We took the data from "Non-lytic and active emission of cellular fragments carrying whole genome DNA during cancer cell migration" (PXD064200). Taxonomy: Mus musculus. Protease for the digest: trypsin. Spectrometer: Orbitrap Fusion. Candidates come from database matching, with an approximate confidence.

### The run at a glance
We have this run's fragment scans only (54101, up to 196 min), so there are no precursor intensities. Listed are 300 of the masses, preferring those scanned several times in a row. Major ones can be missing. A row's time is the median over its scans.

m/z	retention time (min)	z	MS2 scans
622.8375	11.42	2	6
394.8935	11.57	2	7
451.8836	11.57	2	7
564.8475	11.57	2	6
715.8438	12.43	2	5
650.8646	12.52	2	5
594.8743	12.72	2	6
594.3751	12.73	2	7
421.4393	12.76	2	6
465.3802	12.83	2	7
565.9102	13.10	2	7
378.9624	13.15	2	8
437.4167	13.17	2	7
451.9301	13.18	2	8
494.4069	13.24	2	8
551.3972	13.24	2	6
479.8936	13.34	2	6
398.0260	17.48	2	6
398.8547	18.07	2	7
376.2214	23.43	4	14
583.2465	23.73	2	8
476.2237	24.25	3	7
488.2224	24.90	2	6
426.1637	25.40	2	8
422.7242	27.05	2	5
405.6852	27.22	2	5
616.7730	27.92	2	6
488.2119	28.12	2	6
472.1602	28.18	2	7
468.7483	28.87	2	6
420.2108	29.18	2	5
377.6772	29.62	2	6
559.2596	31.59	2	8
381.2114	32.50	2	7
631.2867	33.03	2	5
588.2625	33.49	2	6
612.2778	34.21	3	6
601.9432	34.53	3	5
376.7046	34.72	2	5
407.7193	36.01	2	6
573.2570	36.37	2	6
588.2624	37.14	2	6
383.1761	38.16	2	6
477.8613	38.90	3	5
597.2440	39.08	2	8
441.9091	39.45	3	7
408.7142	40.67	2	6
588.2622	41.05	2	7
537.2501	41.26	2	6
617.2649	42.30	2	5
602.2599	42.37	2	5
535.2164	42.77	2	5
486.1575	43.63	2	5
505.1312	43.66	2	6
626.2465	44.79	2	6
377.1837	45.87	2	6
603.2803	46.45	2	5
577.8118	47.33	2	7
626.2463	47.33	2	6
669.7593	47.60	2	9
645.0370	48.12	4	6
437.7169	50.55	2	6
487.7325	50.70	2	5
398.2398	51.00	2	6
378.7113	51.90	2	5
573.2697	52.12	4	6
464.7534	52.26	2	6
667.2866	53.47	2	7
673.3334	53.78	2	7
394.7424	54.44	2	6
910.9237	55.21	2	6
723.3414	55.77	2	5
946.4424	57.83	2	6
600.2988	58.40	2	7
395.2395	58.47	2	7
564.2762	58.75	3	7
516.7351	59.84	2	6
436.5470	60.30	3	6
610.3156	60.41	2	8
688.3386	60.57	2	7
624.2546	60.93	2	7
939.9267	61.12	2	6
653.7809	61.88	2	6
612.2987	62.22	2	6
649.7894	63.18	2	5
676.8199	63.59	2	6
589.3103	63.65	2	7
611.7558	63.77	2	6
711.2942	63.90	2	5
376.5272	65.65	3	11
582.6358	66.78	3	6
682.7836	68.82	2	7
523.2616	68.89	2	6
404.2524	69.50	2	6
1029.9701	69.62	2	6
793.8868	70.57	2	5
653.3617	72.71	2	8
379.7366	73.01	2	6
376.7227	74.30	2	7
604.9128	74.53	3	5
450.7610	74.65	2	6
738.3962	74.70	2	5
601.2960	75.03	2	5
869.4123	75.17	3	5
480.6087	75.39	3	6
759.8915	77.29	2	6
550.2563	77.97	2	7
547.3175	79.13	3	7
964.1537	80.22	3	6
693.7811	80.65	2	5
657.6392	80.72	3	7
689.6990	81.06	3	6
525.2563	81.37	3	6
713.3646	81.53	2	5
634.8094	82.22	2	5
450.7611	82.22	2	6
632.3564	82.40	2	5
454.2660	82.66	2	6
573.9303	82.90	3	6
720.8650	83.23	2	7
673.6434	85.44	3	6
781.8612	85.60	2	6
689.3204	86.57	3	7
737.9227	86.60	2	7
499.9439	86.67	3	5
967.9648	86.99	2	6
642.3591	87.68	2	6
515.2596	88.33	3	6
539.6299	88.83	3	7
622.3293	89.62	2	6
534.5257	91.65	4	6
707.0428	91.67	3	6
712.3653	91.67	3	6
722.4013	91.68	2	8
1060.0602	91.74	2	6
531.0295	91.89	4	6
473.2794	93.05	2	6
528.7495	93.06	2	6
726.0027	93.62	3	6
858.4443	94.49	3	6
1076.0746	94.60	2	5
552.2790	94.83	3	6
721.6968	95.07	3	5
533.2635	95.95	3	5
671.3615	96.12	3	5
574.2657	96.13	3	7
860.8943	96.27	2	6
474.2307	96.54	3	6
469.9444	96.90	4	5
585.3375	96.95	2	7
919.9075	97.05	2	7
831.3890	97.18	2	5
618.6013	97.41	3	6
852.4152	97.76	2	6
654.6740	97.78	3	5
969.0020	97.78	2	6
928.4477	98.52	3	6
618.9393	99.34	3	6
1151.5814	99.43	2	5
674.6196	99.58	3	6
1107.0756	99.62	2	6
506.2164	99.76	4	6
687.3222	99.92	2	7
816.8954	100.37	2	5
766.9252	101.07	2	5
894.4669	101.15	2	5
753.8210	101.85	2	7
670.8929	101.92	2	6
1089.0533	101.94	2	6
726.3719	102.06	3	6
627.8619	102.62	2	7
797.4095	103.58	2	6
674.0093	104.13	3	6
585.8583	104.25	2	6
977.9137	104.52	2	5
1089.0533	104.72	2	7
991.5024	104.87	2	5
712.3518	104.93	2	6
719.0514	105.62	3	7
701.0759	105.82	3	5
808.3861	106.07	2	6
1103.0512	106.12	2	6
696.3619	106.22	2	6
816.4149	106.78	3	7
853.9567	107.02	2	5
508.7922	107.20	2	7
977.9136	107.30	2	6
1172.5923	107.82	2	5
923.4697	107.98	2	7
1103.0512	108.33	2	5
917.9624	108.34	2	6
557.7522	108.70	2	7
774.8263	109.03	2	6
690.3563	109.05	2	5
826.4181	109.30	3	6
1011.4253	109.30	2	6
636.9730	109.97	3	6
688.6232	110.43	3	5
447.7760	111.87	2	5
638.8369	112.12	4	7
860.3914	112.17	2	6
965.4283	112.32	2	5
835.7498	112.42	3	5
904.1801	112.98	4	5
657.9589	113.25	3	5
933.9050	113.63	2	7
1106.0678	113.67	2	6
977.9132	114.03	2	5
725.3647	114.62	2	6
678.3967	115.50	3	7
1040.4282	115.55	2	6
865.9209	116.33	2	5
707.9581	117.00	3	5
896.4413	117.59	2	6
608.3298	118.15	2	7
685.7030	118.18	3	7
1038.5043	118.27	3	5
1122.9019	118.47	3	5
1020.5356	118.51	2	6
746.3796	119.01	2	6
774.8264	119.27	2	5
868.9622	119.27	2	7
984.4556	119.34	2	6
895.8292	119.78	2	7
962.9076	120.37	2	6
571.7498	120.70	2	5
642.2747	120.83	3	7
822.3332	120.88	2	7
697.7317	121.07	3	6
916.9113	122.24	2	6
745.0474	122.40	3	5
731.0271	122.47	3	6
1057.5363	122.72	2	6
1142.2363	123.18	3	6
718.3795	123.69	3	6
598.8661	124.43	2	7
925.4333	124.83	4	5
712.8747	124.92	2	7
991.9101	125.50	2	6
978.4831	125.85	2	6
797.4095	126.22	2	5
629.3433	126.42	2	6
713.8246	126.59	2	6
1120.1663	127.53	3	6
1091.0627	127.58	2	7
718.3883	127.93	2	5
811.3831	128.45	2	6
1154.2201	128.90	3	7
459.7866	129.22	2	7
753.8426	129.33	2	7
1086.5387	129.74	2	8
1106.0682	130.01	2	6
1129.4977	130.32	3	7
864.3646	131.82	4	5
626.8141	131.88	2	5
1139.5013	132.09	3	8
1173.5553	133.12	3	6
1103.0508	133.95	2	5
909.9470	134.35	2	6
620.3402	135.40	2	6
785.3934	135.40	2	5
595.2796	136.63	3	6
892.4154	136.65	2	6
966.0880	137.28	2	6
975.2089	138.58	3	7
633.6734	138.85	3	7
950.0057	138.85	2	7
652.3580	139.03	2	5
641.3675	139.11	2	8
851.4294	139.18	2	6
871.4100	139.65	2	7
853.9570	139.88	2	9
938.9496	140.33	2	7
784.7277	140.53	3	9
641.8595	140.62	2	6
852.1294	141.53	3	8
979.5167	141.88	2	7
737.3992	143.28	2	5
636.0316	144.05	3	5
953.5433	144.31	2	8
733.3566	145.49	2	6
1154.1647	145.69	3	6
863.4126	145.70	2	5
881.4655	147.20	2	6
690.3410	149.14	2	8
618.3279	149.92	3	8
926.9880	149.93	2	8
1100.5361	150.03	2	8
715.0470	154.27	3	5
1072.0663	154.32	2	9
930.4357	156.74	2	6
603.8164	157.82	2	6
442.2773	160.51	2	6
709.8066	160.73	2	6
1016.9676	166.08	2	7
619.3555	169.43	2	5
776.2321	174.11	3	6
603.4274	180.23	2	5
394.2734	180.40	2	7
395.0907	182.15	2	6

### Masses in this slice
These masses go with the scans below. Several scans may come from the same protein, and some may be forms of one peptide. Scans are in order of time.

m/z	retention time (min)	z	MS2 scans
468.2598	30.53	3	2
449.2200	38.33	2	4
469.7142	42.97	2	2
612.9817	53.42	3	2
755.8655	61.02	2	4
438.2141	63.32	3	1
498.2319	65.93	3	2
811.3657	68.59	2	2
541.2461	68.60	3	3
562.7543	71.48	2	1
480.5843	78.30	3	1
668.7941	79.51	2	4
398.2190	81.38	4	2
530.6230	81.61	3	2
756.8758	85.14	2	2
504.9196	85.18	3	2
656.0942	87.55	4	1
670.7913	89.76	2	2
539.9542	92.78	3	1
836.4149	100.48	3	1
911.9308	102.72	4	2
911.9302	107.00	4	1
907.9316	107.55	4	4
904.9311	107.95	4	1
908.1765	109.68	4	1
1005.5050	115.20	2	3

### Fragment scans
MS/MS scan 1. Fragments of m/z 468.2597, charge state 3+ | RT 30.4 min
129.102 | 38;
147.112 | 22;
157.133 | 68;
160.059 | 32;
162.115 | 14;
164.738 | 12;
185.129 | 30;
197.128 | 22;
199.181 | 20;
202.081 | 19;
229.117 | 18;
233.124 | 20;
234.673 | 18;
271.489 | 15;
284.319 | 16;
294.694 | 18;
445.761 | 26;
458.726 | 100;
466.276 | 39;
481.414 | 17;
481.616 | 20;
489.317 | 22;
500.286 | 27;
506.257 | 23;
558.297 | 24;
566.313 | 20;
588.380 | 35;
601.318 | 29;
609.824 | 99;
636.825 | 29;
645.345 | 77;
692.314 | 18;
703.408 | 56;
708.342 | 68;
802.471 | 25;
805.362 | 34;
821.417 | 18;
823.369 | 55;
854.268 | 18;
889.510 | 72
Peak identities: a2 = 157.133 | b2 = 185.129 | int(SN) = 202.081 | y4^2+ = 294.694 | y3 = 489.317 | y8-18^2+ = 500.286 | y9^2+ = 566.313 | y4 = 588.380 | y10-17^2+ = 601.318 | y10^2+ = 609.824 | y11-17^2+ = 636.825 | y11^2+ = 645.345 | y5 = 703.408 | y6 = 802.471 | y7 = 889.510
Candidates:
1. IASNQSVDVK[Carboxymethyl]KR - 40%
2. IASNQSVDVKK[Carboxymethyl]R - 25%
Localization is not certain.
From: Gag-Pol polyprotein (A0A7S8ZXC7), if the peptide is right

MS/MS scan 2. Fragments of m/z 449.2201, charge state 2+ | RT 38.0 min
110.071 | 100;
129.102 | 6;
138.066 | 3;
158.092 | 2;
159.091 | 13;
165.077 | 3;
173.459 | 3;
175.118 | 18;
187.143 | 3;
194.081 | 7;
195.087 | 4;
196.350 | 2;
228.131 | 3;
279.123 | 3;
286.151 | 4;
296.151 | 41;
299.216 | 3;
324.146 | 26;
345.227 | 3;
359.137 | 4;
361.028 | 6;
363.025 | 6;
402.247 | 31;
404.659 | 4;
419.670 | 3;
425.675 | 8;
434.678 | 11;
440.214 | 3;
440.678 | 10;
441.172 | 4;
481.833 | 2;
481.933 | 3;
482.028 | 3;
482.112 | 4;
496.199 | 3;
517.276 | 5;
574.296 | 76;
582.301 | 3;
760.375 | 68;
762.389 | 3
Peak identities: Imm-H = 110.071 | y1-17 = 158.092 | Imm-W = 159.091 | y1 = 175.118 | y2-17 = 286.151 | a2 = 296.151 | b2 = 324.146 | int(WGD) = 359.137 | y3 = 402.247 | parent-18^2+ = 440.214 | b4 = 496.199 | y4 = 517.276 | y5 = 574.296 | y6 = 760.375
Candidates:
1. HWGDVQR - 99%
From: a variant or close relative of Gag-Pol polyprotein (A0A7S8ZXC7)

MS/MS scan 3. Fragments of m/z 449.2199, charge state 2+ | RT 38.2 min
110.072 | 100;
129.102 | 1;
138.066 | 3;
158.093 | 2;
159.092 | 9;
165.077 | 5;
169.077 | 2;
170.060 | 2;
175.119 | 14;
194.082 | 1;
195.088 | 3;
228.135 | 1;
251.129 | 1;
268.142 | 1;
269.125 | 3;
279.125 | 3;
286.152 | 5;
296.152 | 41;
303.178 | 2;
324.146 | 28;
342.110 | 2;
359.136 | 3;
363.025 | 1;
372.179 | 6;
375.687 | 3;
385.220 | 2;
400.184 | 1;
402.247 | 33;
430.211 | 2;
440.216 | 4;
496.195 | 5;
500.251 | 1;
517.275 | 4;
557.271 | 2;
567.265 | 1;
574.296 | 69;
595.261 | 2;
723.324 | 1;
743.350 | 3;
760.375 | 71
The same precursor as scan 2 and at about the same time. Recurring here: that scan's b2, b4, y1, y3, y4, y5 and y6.
Peak identities: Imm-H = 110.072 | y1-17 = 158.093 | Imm-W = 159.092 | y1 = 175.119 | int(VQ) = 228.135 | y2-17 = 286.152 | a2 = 296.152 | y2 = 303.178 | b2 = 324.146 | int(WGD) = 359.136 | y6-17^2+ = 372.179 | y3-17 = 385.220 | int(GDVQ) = 400.184 | y3 = 402.247 | parent-18^2+ = 440.216 | b4 = 496.195 | y4-17 = 500.251 | y4 = 517.275 | y5-17 = 557.271 | a5 = 567.265 | y5 = 574.296 | b5 = 595.261 | b6 = 723.324 | y6-17 = 743.350 | y6 = 760.375
Candidates:
1. HWGDVQR - 99%
From: a variant or close relative of Gag-Pol polyprotein (A0A7S8ZXC7)

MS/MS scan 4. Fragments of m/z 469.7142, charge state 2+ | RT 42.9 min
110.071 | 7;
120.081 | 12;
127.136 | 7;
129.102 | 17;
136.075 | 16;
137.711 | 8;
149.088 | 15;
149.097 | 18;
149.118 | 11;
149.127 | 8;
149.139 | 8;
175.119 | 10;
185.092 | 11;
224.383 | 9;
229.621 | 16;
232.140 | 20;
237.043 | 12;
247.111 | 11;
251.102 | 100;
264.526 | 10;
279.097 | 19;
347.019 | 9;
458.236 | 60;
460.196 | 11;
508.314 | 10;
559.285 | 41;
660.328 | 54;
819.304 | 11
Peak identities: Imm-Y = 136.075 | y1 = 175.119 | y4^2+ = 229.621 | y2 = 232.140 | a2 = 251.102 | b2 = 279.097 | y4 = 458.236 | y5 = 559.285 | y6 = 660.328
Candidates:
1. DYTTPEGR - 99%
From: a variant or close relative of Gag-Pol polyprotein (A0A7S8ZXC7)

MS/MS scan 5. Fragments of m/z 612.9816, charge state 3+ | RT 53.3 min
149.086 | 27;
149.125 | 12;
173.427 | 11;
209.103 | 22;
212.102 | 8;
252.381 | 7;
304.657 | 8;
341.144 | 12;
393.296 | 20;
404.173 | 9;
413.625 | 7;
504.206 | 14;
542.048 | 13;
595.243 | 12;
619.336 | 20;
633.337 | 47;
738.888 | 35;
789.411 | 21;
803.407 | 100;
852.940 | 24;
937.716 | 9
Peak identities: int(PN) = 212.102 | int(PNE) = 341.144 | b12^2+ = 633.337 | b14^2+ = 738.888 | b15^2+ = 803.407 | b16^2+ = 852.940
Candidates:
1. AVRGNDGRPTQLPNEVN - 90%
From: a variant or close relative of Gag-Pol polyprotein (A0A7S8ZXC7)

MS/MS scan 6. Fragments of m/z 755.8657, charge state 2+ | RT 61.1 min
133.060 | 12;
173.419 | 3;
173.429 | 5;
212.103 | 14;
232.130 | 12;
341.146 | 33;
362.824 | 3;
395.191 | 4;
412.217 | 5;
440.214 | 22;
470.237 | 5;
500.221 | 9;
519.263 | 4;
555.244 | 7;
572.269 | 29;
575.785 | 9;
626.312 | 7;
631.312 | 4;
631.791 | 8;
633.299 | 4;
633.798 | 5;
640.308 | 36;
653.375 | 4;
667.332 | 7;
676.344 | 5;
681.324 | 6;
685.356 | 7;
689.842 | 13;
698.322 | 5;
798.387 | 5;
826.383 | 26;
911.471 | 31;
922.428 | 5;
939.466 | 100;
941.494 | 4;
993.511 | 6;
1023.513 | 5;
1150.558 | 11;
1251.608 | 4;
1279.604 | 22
Relative to scan 5, this peptide measures about 326.21 Da lighter. Moved by the same mass, divided by the ion's charge: that scan's b12^2+ to 470.237 (b9^2+ here), b14^2+ to 575.785 (b11^2+ here), b15^2+ to 640.308 (b12^2+ here), b16^2+ to 689.842 (b13^2+ here).
Peak identities: y1 = 133.060 | int(PN) = 212.103 | y2 = 232.130 | int(PNE) = 341.146 | int(PNEV) = 440.214 | b9^2+ = 470.237 | b5 = 500.221 | y5-17 = 555.244 | y5 = 572.269 | b11^2+ = 575.785 | b12-17^2+ = 631.791 | b12^2+ = 640.308 | b13-17^2+ = 681.324 | y6 = 685.356 | b13^2+ = 689.842 | b7 = 698.322 | a8 = 798.387 | b8 = 826.383 | a9 = 911.471 | b9 = 939.466 | y9-18 = 993.511 | b11 = 1150.558 | a12 = 1251.608 | b12 = 1279.604
Candidates:
1. GNDGRPTQLPNEVN - 99%
From: a variant or close relative of Gag-Pol polyprotein (A0A7S8ZXC7)

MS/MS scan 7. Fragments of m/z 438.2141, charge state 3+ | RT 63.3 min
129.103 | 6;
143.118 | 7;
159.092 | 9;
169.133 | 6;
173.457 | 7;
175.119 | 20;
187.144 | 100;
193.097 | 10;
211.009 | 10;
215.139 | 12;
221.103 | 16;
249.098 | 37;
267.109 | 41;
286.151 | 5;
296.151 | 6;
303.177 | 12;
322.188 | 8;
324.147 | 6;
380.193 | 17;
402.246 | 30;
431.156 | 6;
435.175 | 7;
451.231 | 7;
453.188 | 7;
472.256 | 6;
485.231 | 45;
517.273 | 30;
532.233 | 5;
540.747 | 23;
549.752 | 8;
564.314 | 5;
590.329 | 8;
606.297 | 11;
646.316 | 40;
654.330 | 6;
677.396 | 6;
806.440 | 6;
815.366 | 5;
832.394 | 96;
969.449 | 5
Peak identities: Imm-W = 159.092 | y1 = 175.119 | a2 = 187.144 | b2 = 215.139 | int(EH-18) = 249.098 | int(EH) = 267.109 | y2-17 = 286.151 | int(HW-28) = 296.151 | y2 = 303.177 | int(HW) = 324.147 | int(LEH) = 380.193 | y3 = 402.246 | int(WED) = 431.156 | int(EHW-18) = 435.175 | int(EHW) = 453.188 | y7^2+ = 485.231 | y4 = 517.273 | y8-18^2+ = 540.747 | y8^2+ = 549.752 | y9^2+ = 606.297 | y5 = 646.316 | y6-17 = 815.366 | y6 = 832.394 | y7 = 969.449
Candidates:
1. TLEHWEDVQR - 99%
From: Gag-Pol polyprotein (A0A7S8ZXC7)

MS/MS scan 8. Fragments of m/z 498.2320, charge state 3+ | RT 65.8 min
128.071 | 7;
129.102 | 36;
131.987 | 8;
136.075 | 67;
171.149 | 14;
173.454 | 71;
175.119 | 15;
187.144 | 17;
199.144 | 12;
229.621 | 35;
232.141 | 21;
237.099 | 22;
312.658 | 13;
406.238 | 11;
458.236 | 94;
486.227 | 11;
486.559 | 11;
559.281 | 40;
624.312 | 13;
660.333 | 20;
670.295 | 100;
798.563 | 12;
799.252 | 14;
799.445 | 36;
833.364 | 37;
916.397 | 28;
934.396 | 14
Against scan 4, this peptide measures about 554.26 Da heavier. Recurring here: scan 4's y1, y2, y4, y4^2+, y5 and y6. Shifted by that mass: scan 4's b2 to 833.364 (b6 here).
Peak identities: Imm-Y = 136.075 | y1 = 175.119 | y4^2+ = 229.621 | y2 = 232.141 | y4 = 458.236 | y5 = 559.281 | y6 = 660.333 | b5 = 670.295 | b6 = 833.364 | b7-18 = 916.397 | b7 = 934.396
Candidates:
1. RPDWDYTTPEGR - 99%
From: a variant or close relative of Gag-Pol polyprotein (A0A7S8ZXC7)

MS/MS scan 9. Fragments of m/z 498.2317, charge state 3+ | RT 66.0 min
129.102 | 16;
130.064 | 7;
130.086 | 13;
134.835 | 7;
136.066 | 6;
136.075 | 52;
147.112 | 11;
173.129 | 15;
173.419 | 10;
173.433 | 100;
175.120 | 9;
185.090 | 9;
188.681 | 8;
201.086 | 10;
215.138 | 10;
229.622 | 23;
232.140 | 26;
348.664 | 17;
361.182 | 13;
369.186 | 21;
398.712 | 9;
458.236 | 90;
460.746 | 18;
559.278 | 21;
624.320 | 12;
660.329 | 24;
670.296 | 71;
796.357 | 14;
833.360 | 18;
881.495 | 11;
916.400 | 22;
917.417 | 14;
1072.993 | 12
Same precursor as scan 8 and at about the same time. Shared peaks include scan 8's b5, b6, y1, y2, y4, y4^2+, y5 and y6.
Peak identities: Imm-Y = 136.075 | y1 = 175.120 | y4^2+ = 229.622 | y2 = 232.140 | y3 = 361.182 | b3 = 369.186 | y4 = 458.236 | y5 = 559.278 | y6 = 660.329 | b5 = 670.296 | b6 = 833.360 | b7-18 = 916.400
Candidates:
1. RPDWDYTTPEGR - 99%
From: a variant or close relative of Gag-Pol polyprotein (A0A7S8ZXC7)

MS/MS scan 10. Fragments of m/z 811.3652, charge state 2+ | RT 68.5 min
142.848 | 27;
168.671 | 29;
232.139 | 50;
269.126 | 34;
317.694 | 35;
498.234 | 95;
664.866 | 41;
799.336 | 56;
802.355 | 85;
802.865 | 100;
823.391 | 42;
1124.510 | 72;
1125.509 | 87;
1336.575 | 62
Relative to scan 9, the neutral mass is about 129.04 Da heavier. Recurring here: scan 9's y2. Moved by the same mass: that scan's b3 to 498.234 (b4 here), b5 to 799.336 (b6 here).
Peak identities: y2 = 232.139 | b2-17 = 269.126 | b4 = 498.234 | b6 = 799.336 | parent-18^2+ = 802.355 | y7 = 823.391 | y9 = 1124.510 | y9 iso1 = 1125.509 | y11 = 1336.575
Candidates:
1. ERPDWDYTTPEGR - 90%
From: a variant or close relative of Gag-Pol polyprotein (A0A7S8ZXC7)

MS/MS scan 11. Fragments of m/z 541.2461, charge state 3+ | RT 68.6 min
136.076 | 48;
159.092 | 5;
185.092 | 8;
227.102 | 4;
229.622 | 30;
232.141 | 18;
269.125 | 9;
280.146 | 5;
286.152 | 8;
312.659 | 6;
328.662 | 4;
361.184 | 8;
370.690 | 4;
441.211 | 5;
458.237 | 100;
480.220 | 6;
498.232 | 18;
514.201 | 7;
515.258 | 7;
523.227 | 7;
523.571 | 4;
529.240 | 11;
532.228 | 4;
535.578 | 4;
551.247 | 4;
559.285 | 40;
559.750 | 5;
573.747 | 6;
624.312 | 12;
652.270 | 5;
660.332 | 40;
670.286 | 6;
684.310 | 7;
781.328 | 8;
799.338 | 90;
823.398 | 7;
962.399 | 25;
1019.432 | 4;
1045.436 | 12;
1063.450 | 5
Same neutral mass as scan 10, at another charge and at about the same time. The peaks in common include that scan's b4, b6, y2 and y7.
Peak identities: Imm-Y = 136.076 | Imm-W = 159.092 | int(PE) = 227.102 | y4^2+ = 229.622 | y2 = 232.141 | b2-17 = 269.125 | y5^2+ = 280.146 | b2 = 286.152 | y3 = 361.184 | y4-17 = 441.211 | y4 = 458.237 | b4-18 = 480.220 | b4 = 498.232 | b8-18^2+ = 523.227 | b8^2+ = 532.228 | y5 = 559.285 | b9-18^2+ = 573.747 | y6 = 660.332 | b5 = 684.310 | b6-18 = 781.328 | b6 = 799.338 | y7 = 823.398 | b7 = 962.399 | b8-18 = 1045.436 | b8 = 1063.450
Candidates:
1. ERPDWDYTTPEGR - 99%
From: a variant or close relative of Gag-Pol polyprotein (A0A7S8ZXC7)

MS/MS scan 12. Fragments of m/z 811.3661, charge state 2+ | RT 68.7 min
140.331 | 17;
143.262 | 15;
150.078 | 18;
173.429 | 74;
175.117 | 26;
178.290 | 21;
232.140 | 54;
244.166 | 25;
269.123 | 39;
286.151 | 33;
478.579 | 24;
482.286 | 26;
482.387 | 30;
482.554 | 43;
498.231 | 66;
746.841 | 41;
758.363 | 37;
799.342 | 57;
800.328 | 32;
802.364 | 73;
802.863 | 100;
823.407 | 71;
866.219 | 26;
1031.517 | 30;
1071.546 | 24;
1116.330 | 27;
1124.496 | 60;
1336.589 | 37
The same neutral mass as scan 11, in a different charge state and at about the same time. Shared peaks include scan 11's b2, b4, b6, y2 and y7.
Peak identities: y1 = 175.117 | y2 = 232.140 | b2-17 = 269.123 | b2 = 286.151 | b4 = 498.231 | y12^2+ = 746.841 | b6 = 799.342 | parent-18^2+ = 802.364 | parent-17^2+ = 802.863 | y7 = 823.407 | y9 = 1124.496 | y11 = 1336.589
Candidates:
1. ERPDWDYTTPEGR - 99%
From: a variant or close relative of Gag-Pol polyprotein (A0A7S8ZXC7)

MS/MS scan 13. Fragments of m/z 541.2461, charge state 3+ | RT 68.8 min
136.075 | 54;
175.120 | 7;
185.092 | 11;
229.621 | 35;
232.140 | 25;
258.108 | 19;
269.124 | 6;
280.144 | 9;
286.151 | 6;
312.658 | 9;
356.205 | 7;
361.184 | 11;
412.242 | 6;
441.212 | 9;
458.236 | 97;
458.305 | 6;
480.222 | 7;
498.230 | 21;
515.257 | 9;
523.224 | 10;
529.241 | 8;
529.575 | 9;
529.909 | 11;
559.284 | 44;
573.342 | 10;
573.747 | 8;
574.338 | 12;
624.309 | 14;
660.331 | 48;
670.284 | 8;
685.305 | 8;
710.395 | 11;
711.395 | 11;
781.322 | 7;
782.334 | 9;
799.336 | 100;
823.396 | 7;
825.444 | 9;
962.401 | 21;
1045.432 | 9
The same precursor as scan 11 and at about the same time. The peaks in common include scan 11's y2, y3, y4, y4^2+, y5, y5^2+, y6 and y7.
Peak identities: Imm-Y = 136.075 | y1 = 175.120 | y4^2+ = 229.621 | y2 = 232.140 | b2-17 = 269.124 | y5^2+ = 280.144 | b2 = 286.151 | y3 = 361.184 | y4-17 = 441.212 | y4 = 458.236 | b4-18 = 480.222 | b4 = 498.230 | b8-18^2+ = 523.224 | y5 = 559.284 | b9-18^2+ = 573.747 | y6 = 660.331 | b6-18 = 781.322 | b6 = 799.336 | y7 = 823.396 | b7 = 962.401 | b8-18 = 1045.432
Candidates:
1. ERPDWDYTTPEGR - 99%
From: a variant or close relative of Gag-Pol polyprotein (A0A7S8ZXC7)

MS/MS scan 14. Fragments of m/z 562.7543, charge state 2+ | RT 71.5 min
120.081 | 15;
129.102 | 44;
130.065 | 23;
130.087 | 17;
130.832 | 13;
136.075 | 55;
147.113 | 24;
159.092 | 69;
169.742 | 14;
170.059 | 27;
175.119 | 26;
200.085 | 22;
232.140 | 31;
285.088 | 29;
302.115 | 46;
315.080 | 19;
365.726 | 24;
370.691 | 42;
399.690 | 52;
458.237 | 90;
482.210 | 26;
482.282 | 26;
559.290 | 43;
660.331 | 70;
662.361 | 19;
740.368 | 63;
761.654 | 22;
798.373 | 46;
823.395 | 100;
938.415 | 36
Compared with scan 4, this peptide measures about 186.08 Da heavier. Recurring here: scan 4's y1, y2, y4, y5 and y6.
Peak identities: Imm-Y = 136.075 | Imm-W = 159.092 | y1 = 175.119 | y2 = 232.140 | b2 = 302.115 | y4 = 458.237 | y5 = 559.290 | y6 = 660.331 | y7 = 823.395 | y8 = 938.415
Candidates:
1. WDYTTPEGR - 99%
From: a variant or close relative of Gag-Pol polyprotein (A0A7S8ZXC7)

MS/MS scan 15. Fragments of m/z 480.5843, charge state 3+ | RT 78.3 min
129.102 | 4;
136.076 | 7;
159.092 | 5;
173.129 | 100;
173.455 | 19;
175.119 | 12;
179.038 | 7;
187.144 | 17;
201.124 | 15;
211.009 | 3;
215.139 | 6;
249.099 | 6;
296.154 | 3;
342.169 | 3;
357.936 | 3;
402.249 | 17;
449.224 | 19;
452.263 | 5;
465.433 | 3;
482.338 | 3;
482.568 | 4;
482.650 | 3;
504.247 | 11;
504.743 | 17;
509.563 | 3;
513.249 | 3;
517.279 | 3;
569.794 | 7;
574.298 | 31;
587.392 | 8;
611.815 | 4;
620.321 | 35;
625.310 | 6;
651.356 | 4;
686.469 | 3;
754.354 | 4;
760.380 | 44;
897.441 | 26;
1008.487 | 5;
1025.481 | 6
Against scan 2, this peptide measures about 542.31 Da heavier. Shared peaks include scan 2's y1, y3, y4, y5 and y6.
Peak identities: Imm-W = 159.092 | a2 = 173.129 | y1 = 175.119 | int(LT-28) = 187.144 | b2 = 201.124 | int(LT) = 215.139 | y3 = 402.249 | y7^2+ = 449.224 | y8-18^2+ = 504.247 | y8-17^2+ = 504.743 | y8^2+ = 513.249 | y4 = 517.279 | y9^2+ = 569.794 | y5 = 574.298 | y10-17^2+ = 611.815 | y10^2+ = 620.321 | y6 = 760.380 | y7 = 897.441 | y8-17 = 1008.487
Candidates:
1. SLTLQHWGDVQR - 99%
From: a variant or close relative of Gag-Pol polyprotein (A0A7S8ZXC7)

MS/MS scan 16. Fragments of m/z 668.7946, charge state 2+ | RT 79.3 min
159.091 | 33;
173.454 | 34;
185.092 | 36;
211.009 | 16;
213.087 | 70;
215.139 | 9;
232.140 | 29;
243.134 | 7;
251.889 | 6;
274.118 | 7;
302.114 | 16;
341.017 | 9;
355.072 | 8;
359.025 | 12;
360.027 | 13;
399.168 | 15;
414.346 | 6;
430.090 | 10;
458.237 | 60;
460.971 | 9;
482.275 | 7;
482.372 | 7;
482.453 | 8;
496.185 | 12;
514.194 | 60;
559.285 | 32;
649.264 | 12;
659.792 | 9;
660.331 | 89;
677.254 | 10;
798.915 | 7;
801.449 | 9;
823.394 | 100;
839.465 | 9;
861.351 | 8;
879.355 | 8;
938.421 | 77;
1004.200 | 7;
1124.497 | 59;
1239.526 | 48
Compared with scan 9, this peptide measures about 156.10 Da lighter. The peaks in common include that scan's y2, y4, y5 and y6. Moved by the same mass: that scan's b3 to 213.087 (b2 here), b5 to 514.194 (b4 here), b6 to 677.254 (b5 here).
Peak identities: Imm-W = 159.091 | a2 = 185.092 | b2 = 213.087 | y2 = 232.140 | int(DW-28) = 274.118 | int(DW) = 302.114 | b3 = 399.168 | y4 = 458.237 | b4-18 = 496.185 | b4 = 514.194 | y5 = 559.285 | a5 = 649.264 | parent-18^2+ = 659.792 | y6 = 660.331 | b5 = 677.254 | y7 = 823.394 | b7-18 = 861.351 | b7 = 879.355 | y8 = 938.421 | y9 = 1124.497 | y10 = 1239.526
Candidates:
1. PDWDYTTPEGR - 99%
From: a variant or close relative of Gag-Pol polyprotein (A0A7S8ZXC7)

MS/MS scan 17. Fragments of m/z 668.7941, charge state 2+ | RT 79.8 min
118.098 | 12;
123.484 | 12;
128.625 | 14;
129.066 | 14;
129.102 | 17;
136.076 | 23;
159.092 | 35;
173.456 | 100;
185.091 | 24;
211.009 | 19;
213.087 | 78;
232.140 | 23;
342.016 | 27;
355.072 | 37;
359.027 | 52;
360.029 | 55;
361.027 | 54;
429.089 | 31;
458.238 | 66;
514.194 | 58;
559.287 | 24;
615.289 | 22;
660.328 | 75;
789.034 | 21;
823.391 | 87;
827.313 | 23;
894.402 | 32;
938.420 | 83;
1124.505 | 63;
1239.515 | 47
The same precursor as scan 16. The peaks in common include scan 16's y2, y4, y5, y6, y7, y8, y9 and y10.
Peak identities: Imm-Y = 136.076 | Imm-W = 159.092 | a2 = 185.091 | b2 = 213.087 | y2 = 232.140 | y4 = 458.238 | b4 = 514.194 | y5 = 559.287 | y6 = 660.328 | y7 = 823.391 | y8 = 938.420 | y9 = 1124.505 | y10 = 1239.515
Candidates:
1. PDWDYTTPEGR - 99%
From: a variant or close relative of Gag-Pol polyprotein (A0A7S8ZXC7)

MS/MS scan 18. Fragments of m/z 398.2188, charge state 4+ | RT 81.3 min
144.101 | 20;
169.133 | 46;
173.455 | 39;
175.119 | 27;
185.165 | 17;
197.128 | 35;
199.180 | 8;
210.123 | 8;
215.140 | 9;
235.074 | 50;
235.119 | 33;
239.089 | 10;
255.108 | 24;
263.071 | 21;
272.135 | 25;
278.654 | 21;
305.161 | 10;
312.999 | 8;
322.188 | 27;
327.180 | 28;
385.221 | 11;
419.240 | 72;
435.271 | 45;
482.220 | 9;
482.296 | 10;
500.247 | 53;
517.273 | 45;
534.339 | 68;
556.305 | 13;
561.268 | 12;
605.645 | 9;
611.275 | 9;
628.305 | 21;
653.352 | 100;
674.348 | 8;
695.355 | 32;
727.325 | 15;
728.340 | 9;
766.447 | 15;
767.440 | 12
Peak identities: int(PV-28) = 169.133 | y1 = 175.119 | int(PV) = 197.128 | y3^2+ = 210.123 | int(PH) = 235.119 | b2-17 = 255.108 | b2 = 272.135 | y4^2+ = 278.654 | y2-17 = 305.161 | y2 = 322.188 | y5^2+ = 327.180 | b3 = 385.221 | y3 = 419.240 | b4 = 500.247 | y4 = 556.305 | b5-17 = 611.275 | b5 = 628.305 | y5 = 653.352
Candidates:
1. DRLDQPVIPHPFR - 99%
From: a variant or close relative of Gag-Pol polyprotein (A0A7S8ZXC7)

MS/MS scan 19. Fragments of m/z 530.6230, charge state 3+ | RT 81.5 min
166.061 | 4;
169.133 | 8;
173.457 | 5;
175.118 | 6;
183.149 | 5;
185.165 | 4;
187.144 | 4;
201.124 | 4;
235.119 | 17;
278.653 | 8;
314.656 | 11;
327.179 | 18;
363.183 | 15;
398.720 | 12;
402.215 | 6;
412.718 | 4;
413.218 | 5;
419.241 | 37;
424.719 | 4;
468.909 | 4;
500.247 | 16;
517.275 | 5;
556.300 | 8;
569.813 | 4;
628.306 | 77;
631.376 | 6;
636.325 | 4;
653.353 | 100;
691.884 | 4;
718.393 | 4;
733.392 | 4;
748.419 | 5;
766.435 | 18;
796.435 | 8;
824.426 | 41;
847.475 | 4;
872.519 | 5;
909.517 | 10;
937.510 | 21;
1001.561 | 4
The same neutral mass as scan 18, in a different charge state and at about the same time. The peaks in common include that scan's b4, b5, y1, y3, y4, y4^2+, y5 and y5^2+.
Peak identities: y1 = 175.118 | int(PH) = 235.119 | y4^2+ = 278.653 | b5^2+ = 314.656 | y5^2+ = 327.179 | b6^2+ = 363.183 | y3-17 = 402.215 | b7^2+ = 412.718 | y3 = 419.241 | b4 = 500.247 | y4 = 556.300 | b5 = 628.306 | y5-17 = 636.325 | y5 = 653.353 | y6 = 766.435 | a7 = 796.435 | b7 = 824.426 | a8 = 909.517 | b8 = 937.510
Candidates:
1. DRLDQPVIPHPFR - 99%
From: a variant or close relative of Gag-Pol polyprotein (A0A7S8ZXC7)

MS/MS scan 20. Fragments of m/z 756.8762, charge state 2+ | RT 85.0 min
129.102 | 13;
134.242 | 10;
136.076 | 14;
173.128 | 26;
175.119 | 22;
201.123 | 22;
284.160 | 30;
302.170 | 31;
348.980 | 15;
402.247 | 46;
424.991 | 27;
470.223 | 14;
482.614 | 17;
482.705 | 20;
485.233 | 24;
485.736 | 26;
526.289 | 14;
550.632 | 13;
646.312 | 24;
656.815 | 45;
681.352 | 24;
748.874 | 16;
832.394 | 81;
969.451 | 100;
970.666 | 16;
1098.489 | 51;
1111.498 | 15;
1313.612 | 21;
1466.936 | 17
Compared with scan 7, the neutral mass is about 200.12 Da heavier. The peaks in common include that scan's y1, y3, y5, y6, y7 and y7^2+.
Peak identities: a2 = 173.128 | y1 = 175.119 | b2 = 201.123 | b3-18 = 284.160 | b3 = 302.170 | y3 = 402.247 | y7^2+ = 485.233 | y7^2+ iso1 = 485.736 | b5-18 = 526.289 | y5 = 646.312 | y10^2+ = 656.815 | b6 = 681.352 | y6 = 832.394 | y7 = 969.451 | y8 = 1098.489 | b9 = 1111.498
Candidates:
1. SLTLEHWEDVQR - 99%
From: Gag-Pol polyprotein (A0A7S8ZXC7)

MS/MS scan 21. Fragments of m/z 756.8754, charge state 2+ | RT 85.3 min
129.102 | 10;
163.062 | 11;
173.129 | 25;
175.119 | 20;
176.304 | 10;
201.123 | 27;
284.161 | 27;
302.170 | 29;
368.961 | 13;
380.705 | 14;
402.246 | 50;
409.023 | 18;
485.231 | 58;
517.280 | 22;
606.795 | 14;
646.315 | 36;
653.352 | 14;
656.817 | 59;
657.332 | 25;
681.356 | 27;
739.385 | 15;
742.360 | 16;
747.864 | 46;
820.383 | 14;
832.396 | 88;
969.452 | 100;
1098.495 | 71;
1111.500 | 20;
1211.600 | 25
The same precursor as scan 20 and at about the same time. Shared peaks include scan 20's y1, y3, y5, y6, y7, y7^2+, y8 and y10^2+.
Peak identities: a2 = 173.129 | y1 = 175.119 | b2 = 201.123 | b3-18 = 284.161 | b3 = 302.170 | y3 = 402.246 | y7^2+ = 485.231 | y5 = 646.315 | y10^2+ = 656.817 | b6 = 681.356 | parent-18^2+ = 747.864 | y6 = 832.396 | y7 = 969.452 | y8 = 1098.495 | b9 = 1111.500
Candidates:
1. SLTLEHWEDVQR - 99%
From: Gag-Pol polyprotein (A0A7S8ZXC7)

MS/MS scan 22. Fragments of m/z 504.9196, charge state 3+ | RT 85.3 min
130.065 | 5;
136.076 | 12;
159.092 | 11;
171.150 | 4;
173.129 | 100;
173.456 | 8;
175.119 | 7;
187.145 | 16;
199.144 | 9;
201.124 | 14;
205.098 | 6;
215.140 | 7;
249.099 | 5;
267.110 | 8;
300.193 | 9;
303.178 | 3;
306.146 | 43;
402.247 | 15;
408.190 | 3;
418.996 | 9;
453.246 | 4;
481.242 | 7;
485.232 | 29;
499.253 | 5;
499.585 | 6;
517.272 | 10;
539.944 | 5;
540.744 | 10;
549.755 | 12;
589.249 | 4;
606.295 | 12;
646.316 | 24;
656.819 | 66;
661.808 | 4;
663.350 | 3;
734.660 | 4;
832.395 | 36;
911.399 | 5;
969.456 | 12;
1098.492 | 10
The same neutral mass as scan 21, in a different charge state and at about the same time. Shared peaks include that scan's y1, y3, y5, y6, y7, y7^2+, y8 and y10^2+.
Peak identities: Imm-W = 159.092 | a2 = 173.129 | y1 = 175.119 | int(LT-28) = 187.145 | b2 = 201.124 | int(LT) = 215.140 | int(EH-18) = 249.099 | int(EH) = 267.110 | y2 = 303.178 | y3 = 402.247 | y6-17^2+ = 408.190 | int(TLEH) = 481.242 | y7^2+ = 485.232 | y4 = 517.272 | y8-18^2+ = 540.744 | y8^2+ = 549.755 | y9^2+ = 606.295 | y5 = 646.316 | y10^2+ = 656.819 | b6-18 = 663.350 | y6 = 832.395 | y7 = 969.456 | y8 = 1098.492
Candidates:
1. SLTLEHWEDVQR - 99%
From: Gag-Pol polyprotein (A0A7S8ZXC7)

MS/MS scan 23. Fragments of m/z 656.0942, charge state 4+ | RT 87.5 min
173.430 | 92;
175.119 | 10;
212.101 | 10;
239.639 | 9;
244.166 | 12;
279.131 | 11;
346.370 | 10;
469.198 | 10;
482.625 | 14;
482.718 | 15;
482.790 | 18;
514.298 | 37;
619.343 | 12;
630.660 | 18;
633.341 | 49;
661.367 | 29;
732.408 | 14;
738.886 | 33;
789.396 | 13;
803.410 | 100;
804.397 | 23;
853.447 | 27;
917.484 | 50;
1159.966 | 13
Against scan 5, the neutral mass is about 784.42 Da heavier. The peaks in common include that scan's b12^2+, b14^2+ and b15^2+.
Peak identities: y1 = 175.119 | int(PN) = 212.101 | y4 = 514.298 | b18^3+ = 630.660 | b12^2+ = 633.341 | y5 = 661.367 | y6 = 732.408 | b14^2+ = 738.886 | b15^2+ = 803.410 | y8 = 917.484
Candidates:
1. AVRGNDGRPTQLPNEVNAAFPLER - 90%
From: a variant or close relative of Gag-Pol polyprotein (A0A7S8ZXC7)

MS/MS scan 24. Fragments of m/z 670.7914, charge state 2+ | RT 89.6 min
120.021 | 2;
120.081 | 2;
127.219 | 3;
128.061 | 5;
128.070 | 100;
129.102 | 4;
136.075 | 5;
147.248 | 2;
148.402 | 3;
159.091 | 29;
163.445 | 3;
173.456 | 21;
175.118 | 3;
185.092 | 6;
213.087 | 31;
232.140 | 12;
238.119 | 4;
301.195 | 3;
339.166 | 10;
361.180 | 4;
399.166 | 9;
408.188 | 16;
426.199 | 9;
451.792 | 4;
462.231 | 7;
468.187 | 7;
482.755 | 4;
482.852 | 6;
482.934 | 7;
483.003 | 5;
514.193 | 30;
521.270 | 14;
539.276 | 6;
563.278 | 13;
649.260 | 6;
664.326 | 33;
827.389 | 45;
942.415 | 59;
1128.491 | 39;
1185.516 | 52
Peak identities: Imm-Y = 136.075 | Imm-W = 159.091 | y1 = 175.118 | a2 = 185.092 | b2 = 213.087 | y2 = 232.140 | y3 = 361.180 | b3 = 399.166 | y4 = 462.231 | b4 = 514.193 | y5 = 563.278 | y6 = 664.326 | y7 = 827.389 | y8 = 942.415 | y9 = 1128.491
Candidates:
1. PDWDYTTTEGR - 99%
From: a variant or close relative of Gag-Pol polyprotein (A0A7S8ZXC7)

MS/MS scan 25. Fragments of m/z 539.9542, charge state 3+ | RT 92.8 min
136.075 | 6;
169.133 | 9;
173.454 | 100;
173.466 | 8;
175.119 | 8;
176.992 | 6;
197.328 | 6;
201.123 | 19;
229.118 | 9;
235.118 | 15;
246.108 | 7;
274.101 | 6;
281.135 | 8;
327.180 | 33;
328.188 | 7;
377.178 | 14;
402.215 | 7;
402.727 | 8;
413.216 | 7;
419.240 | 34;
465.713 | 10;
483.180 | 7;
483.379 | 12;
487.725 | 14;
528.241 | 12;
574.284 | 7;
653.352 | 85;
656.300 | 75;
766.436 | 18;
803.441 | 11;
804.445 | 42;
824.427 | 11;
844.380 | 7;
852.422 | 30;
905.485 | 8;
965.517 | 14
Against scan 19, this peptide measures about 27.99 Da heavier. The peaks in common include scan 19's y1, y3, y5, y5^2+ and y6. Shifted by that mass, divided by the ion's charge: scan 19's b4 to 528.241, b5 to 656.300, b6^2+ to 377.178, b7 to 852.422.
Peak identities: y1 = 175.119 | int(LD-28) = 201.123 | int(LD) = 229.118 | int(PH) = 235.118 | y5^2+ = 327.180 | b6^2+ = 377.178 | y3-17 = 402.215 | b3 = 413.216 | y3 = 419.240 | b4 = 528.241 | y5 = 653.352 | b5 = 656.300 | y6 = 766.436 | a7 = 824.427 | b7 = 852.422
Candidates:
1. [Formyl]-DRLDQPVIPHPFR - 60%
From: a variant or close relative of Gag-Pol polyprotein (A0A7S8ZXC7), if the peptide is right

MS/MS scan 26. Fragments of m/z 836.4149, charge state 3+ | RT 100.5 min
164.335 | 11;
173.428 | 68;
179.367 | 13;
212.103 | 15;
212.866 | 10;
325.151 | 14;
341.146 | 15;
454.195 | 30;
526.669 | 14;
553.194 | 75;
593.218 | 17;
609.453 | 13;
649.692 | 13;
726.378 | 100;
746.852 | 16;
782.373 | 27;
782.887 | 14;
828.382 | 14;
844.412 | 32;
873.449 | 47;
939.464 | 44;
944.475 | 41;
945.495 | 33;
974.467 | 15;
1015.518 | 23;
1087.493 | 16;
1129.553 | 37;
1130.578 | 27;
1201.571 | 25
Peak identities: int(PN) = 212.103 | b7-17^2+ = 341.146 | y6 = 726.378 | b14^2+ = 746.852 | b15^2+ = 782.373 | y7 = 873.449 | b9 = 939.464 | y8 = 944.475 | y9 = 1015.518 | y10 = 1129.553 | b21-17^2+ = 1130.578
Candidates:
1. GNDGRPTQLPNEVNAAFPLERPD - 90%
From: a variant or close relative of Gag-Pol polyprotein (A0A7S8ZXC7)

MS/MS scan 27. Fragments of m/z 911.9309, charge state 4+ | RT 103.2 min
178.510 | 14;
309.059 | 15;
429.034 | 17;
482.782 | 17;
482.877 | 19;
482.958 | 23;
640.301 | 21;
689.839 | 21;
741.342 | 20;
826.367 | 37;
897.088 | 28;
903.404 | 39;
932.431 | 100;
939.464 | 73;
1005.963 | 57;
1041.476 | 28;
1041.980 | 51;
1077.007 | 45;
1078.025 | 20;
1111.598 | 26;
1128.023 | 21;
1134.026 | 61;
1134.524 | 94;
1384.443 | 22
Peak identities: b12^2+ = 640.301 | b13^2+ = 689.839 | b8 = 826.367 | y15^2+ = 932.431 | b9 = 939.464 | y16^2+ = 1005.963 | y17^2+ = 1041.476 | y17^2+ iso1 = 1041.980 | y18^2+ = 1077.007 | y19^2+ = 1134.026 | y19^2+ iso1 = 1134.524
Candidates:
1. GNDGRPTQLPNEVNAAFPLERPDWDYT[Formyl]TTEGR - 10%
2. GNDGRPTQLPNEVNAAFPLERPDWDYTT[Formyl]TEGR - 10%
3. GNDGRPTQLPNEVNAAFPLERPDWDYTTT[Formyl]EGR - 10%
Localization is not certain.
From: a variant or close relative of Gag-Pol polyprotein (A0A7S8ZXC7), if the peptide is right

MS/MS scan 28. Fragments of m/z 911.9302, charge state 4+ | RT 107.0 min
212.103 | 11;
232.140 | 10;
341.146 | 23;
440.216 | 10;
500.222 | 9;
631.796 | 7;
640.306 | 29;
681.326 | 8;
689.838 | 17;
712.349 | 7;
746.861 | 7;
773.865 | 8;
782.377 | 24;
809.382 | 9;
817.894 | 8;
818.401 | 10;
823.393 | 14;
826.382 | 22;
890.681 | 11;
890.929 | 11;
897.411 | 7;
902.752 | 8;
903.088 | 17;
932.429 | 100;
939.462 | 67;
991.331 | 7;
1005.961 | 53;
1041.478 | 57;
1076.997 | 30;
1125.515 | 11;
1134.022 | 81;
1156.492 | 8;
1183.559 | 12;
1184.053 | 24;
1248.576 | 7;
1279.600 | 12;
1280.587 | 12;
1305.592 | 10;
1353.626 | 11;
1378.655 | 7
Peak identities: int(PN) = 212.103 | y2 = 232.140 | b7-17^2+ = 341.146 | int(PNEV) = 440.216 | b5 = 500.222 | b12-17^2+ = 631.796 | b12^2+ = 640.306 | b13-17^2+ = 681.326 | b13^2+ = 689.838 | b14^2+ = 746.861 | b15-17^2+ = 773.865 | b15^2+ = 782.377 | b16-17^2+ = 809.382 | b16^2+ = 817.894 | b16^2+ iso1 = 818.401 | b8 = 826.382 | y23^3+ = 902.752 | y23^3+ iso1 = 903.088 | y15^2+ = 932.429 | b9 = 939.462 | y16^2+ = 1005.961 | y17^2+ = 1041.478 | y18^2+ = 1076.997 | y19-17^2+ = 1125.515 | y19^2+ = 1134.022 | y9 = 1156.492 | y20^2+ = 1183.559 | y20^2+ iso1 = 1184.053 | b12 = 1279.600 | y23^2+ = 1353.626 | b13 = 1378.655
Candidates:
1. GNDGRPTQLPNEVNAAFPLERPDWDYT[Formyl]TTEGR - 10%
2. GNDGRPTQLPNEVNAAFPLERPDWDYTT[Formyl]TEGR - 10%
3. GNDGRPTQLPNEVNAAFPLERPDWDYTTT[Formyl]EGR - 10%
Localization is not certain.
From: a variant or close relative of Gag-Pol polyprotein (A0A7S8ZXC7), if the peptide is right

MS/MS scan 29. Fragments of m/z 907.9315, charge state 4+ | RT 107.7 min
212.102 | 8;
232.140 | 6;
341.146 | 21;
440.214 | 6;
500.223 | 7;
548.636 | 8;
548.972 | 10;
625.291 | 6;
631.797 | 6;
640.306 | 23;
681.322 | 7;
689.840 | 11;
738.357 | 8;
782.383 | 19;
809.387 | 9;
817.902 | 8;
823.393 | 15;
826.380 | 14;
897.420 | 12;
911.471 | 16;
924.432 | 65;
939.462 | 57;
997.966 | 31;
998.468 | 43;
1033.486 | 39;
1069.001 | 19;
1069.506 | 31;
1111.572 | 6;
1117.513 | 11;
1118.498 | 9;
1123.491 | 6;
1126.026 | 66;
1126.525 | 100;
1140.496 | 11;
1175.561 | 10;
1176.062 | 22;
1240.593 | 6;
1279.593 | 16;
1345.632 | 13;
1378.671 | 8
Compared with scan 6, this peptide measures about 2117.98 Da heavier. Shared peaks include that scan's b5, b8, b9, b12, b12^2+ and b13^2+.
Peak identities: int(PN) = 212.102 | y2 = 232.140 | int(PNE) = 341.146 | int(PNEV) = 440.214 | b5 = 500.223 | b12-17^2+ = 631.797 | b12^2+ = 640.306 | b13-17^2+ = 681.322 | b13^2+ = 689.840 | y7 = 823.393 | b8 = 826.380 | y23^3+ = 897.420 | a9 = 911.471 | b9 = 939.462 | y19-17^2+ = 1117.513 | y19^2+ = 1126.026 | y19^2+ iso1 = 1126.525 | y20^2+ = 1175.561 | y20^2+ iso1 = 1176.062 | b12 = 1279.593 | y23^2+ = 1345.632 | b13 = 1378.671
Candidates:
1. GNDGRPTQLPNEVNSAFPLERPDWDYTTPEGR - 90%
From: a variant or close relative of Gag-Pol polyprotein (A0A7S8ZXC7)

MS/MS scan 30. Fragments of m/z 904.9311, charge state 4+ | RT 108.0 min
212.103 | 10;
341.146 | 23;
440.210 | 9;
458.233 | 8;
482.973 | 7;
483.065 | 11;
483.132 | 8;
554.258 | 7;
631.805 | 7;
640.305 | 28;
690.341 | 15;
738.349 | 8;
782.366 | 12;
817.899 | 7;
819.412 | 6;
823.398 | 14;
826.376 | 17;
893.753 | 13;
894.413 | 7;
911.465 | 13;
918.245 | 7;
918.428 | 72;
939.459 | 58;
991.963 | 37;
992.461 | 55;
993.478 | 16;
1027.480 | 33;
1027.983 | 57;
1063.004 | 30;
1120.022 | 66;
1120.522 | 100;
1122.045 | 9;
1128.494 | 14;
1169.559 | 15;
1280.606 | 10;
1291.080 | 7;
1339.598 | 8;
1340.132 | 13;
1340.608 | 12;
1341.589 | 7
Against scan 6, the neutral mass is about 2105.98 Da heavier. Shared peaks include scan 6's b8, b9 and b12^2+.
Peak identities: int(PN) = 212.103 | b7-17^2+ = 341.146 | int(PNEV) = 440.210 | int(PNEVN) = 554.258 | b12^2+ = 640.305 | b14-17^2+ = 738.349 | b15^2+ = 782.366 | b16^2+ = 817.899 | b8 = 826.376 | a9 = 911.465 | y15^2+ = 918.428 | b9 = 939.459 | y16^2+ = 991.963 | y16^2+ iso1 = 992.461 | y17^2+ = 1027.480 | y17^2+ iso1 = 1027.983 | y18^2+ = 1063.004 | y19^2+ = 1120.022 | y19^2+ iso1 = 1120.522 | y9 = 1128.494 | y20^2+ = 1169.559 | y22^2+ = 1291.080
Candidates:
1. GNDGRPTQLPNEVNAAFPLERPDWDYTTTEGR - 90%
From: a variant or close relative of Gag-Pol polyprotein (A0A7S8ZXC7)

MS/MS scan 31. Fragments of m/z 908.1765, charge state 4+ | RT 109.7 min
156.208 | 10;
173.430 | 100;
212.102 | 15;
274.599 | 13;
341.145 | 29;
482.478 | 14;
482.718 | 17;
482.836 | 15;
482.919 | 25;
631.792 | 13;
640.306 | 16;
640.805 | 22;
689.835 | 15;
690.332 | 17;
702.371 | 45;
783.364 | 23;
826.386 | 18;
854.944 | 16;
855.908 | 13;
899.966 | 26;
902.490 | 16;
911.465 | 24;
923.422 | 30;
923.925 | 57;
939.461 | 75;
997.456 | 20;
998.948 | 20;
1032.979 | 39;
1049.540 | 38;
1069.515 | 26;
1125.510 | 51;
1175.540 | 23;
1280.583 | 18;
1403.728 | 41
Peak identities: no ion series assigned
Candidates: no reliable match

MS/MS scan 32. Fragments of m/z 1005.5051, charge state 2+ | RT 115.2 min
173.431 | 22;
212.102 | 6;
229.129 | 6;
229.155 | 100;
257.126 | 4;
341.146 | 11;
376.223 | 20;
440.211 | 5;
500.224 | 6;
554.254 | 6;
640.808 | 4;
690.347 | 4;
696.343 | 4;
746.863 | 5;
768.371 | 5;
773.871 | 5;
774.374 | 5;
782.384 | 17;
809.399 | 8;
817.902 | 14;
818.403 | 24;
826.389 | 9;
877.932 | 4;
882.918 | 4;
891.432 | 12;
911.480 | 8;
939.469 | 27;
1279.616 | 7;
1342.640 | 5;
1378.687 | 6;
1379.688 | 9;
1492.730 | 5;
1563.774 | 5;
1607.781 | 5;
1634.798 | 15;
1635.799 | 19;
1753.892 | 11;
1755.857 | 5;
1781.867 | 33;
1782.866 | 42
Compared with scan 26, this peptide measures about 497.23 Da lighter. The peaks in common include that scan's b9, b14^2+ and b15^2+. Shifted by that mass: scan 26's y6 to 229.155 (y2 here), y7 to 376.223 (y3 here).
Peak identities: int(PN) = 212.102 | y2 = 229.155 | int(NAA) = 257.126 | int(PNE) = 341.146 | y3 = 376.223 | b5 = 500.224 | b14^2+ = 746.863 | b15-17^2+ = 773.871 | b15-17^2+ iso1 = 774.374 | b15^2+ = 782.384 | b16-17^2+ = 809.399 | b16^2+ = 817.902 | b16^2+ iso1 = 818.403 | b8 = 826.389 | b17-17^2+ = 882.918 | b17^2+ = 891.432 | y17-17^2+ = 911.480 | b9 = 939.469 | b12 = 1279.616 | b13 = 1378.687 | b13 iso1 = 1379.688 | b14 = 1492.730 | b15 = 1563.774 | b16 = 1634.798 | b16 iso1 = 1635.799 | b17 = 1781.867 | b17 iso1 = 1782.866
Candidates:
1. GNDGRPTQLPNEVNAAFPL - 99%
From: a variant or close relative of Gag-Pol polyprotein (A0A7S8ZXC7)

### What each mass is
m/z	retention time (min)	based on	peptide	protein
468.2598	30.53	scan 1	IASNQSVDVK[Carboxymethyl]KR (only a guess)	Gag-Pol polyprotein (A0A7S8ZXC7), if the peptide is right
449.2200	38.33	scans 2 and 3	HWGDVQR	a variant or close relative of Gag-Pol polyprotein (A0A7S8ZXC7)
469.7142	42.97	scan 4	DYTTPEGR	a variant or close relative of Gag-Pol polyprotein (A0A7S8ZXC7)
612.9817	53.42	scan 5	AVRGNDGRPTQLPNEVN	a variant or close relative of Gag-Pol polyprotein (A0A7S8ZXC7)
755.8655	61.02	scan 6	GNDGRPTQLPNEVN	a variant or close relative of Gag-Pol polyprotein (A0A7S8ZXC7)
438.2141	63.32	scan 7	TLEHWEDVQR	Gag-Pol polyprotein (A0A7S8ZXC7)
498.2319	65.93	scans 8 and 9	RPDWDYTTPEGR	a variant or close relative of Gag-Pol polyprotein (A0A7S8ZXC7)
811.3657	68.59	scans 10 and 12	ERPDWDYTTPEGR	a variant or close relative of Gag-Pol polyprotein (A0A7S8ZXC7)
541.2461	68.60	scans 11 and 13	ERPDWDYTTPEGR	a variant or close relative of Gag-Pol polyprotein (A0A7S8ZXC7)
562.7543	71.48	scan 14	WDYTTPEGR	a variant or close relative of Gag-Pol polyprotein (A0A7S8ZXC7)
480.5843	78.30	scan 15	SLTLQHWGDVQR	a variant or close relative of Gag-Pol polyprotein (A0A7S8ZXC7)
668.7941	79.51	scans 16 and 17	PDWDYTTPEGR	a variant or close relative of Gag-Pol polyprotein (A0A7S8ZXC7)
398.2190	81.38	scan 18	DRLDQPVIPHPFR	a variant or close relative of Gag-Pol polyprotein (A0A7S8ZXC7)
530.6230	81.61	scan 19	DRLDQPVIPHPFR	a variant or close relative of Gag-Pol polyprotein (A0A7S8ZXC7)
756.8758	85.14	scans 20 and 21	SLTLEHWEDVQR	Gag-Pol polyprotein (A0A7S8ZXC7)
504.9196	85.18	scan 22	SLTLEHWEDVQR	Gag-Pol polyprotein (A0A7S8ZXC7)
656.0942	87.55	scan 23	AVRGNDGRPTQLPNEVNAAFPLER	a variant or close relative of Gag-Pol polyprotein (A0A7S8ZXC7)
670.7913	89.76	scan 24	PDWDYTTTEGR	a variant or close relative of Gag-Pol polyprotein (A0A7S8ZXC7)
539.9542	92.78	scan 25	[Formyl]-DRLDQPVIPHPFR (uncertain)	a variant or close relative of Gag-Pol polyprotein (A0A7S8ZXC7), if the peptide is right
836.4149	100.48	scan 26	GNDGRPTQLPNEVNAAFPLERPD	a variant or close relative of Gag-Pol polyprotein (A0A7S8ZXC7)
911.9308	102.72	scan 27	GNDGRPTQLPNEVNAAFPLERPDWDYT[Formyl]TTEGR (only a guess)	a variant or close relative of Gag-Pol polyprotein (A0A7S8ZXC7), if the peptide is right
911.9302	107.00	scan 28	GNDGRPTQLPNEVNAAFPLERPDWDYT[Formyl]TTEGR (only a guess)	a variant or close relative of Gag-Pol polyprotein (A0A7S8ZXC7), if the peptide is right
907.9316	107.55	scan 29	GNDGRPTQLPNEVNSAFPLERPDWDYTTPEGR	a variant or close relative of Gag-Pol polyprotein (A0A7S8ZXC7)
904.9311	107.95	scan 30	GNDGRPTQLPNEVNAAFPLERPDWDYTTTEGR	a variant or close relative of Gag-Pol polyprotein (A0A7S8ZXC7)
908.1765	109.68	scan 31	not assigned	-
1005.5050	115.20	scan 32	GNDGRPTQLPNEVNAAFPL	a variant or close relative of Gag-Pol polyprotein (A0A7S8ZXC7)

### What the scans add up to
- Scans 2, 3, 4, 5, 6, 7, 8, 9, 10, 11, 12, 13, 14, 15, 16, 17, 18, 19, 20, 21, 22, 23, 24, 26, 29, 30 and 32: 18 peptides of Gag-Pol polyprotein (A0A7S8ZXC7) or of its close relatives. Scans 1, 25, 27 and 28 may belong here too.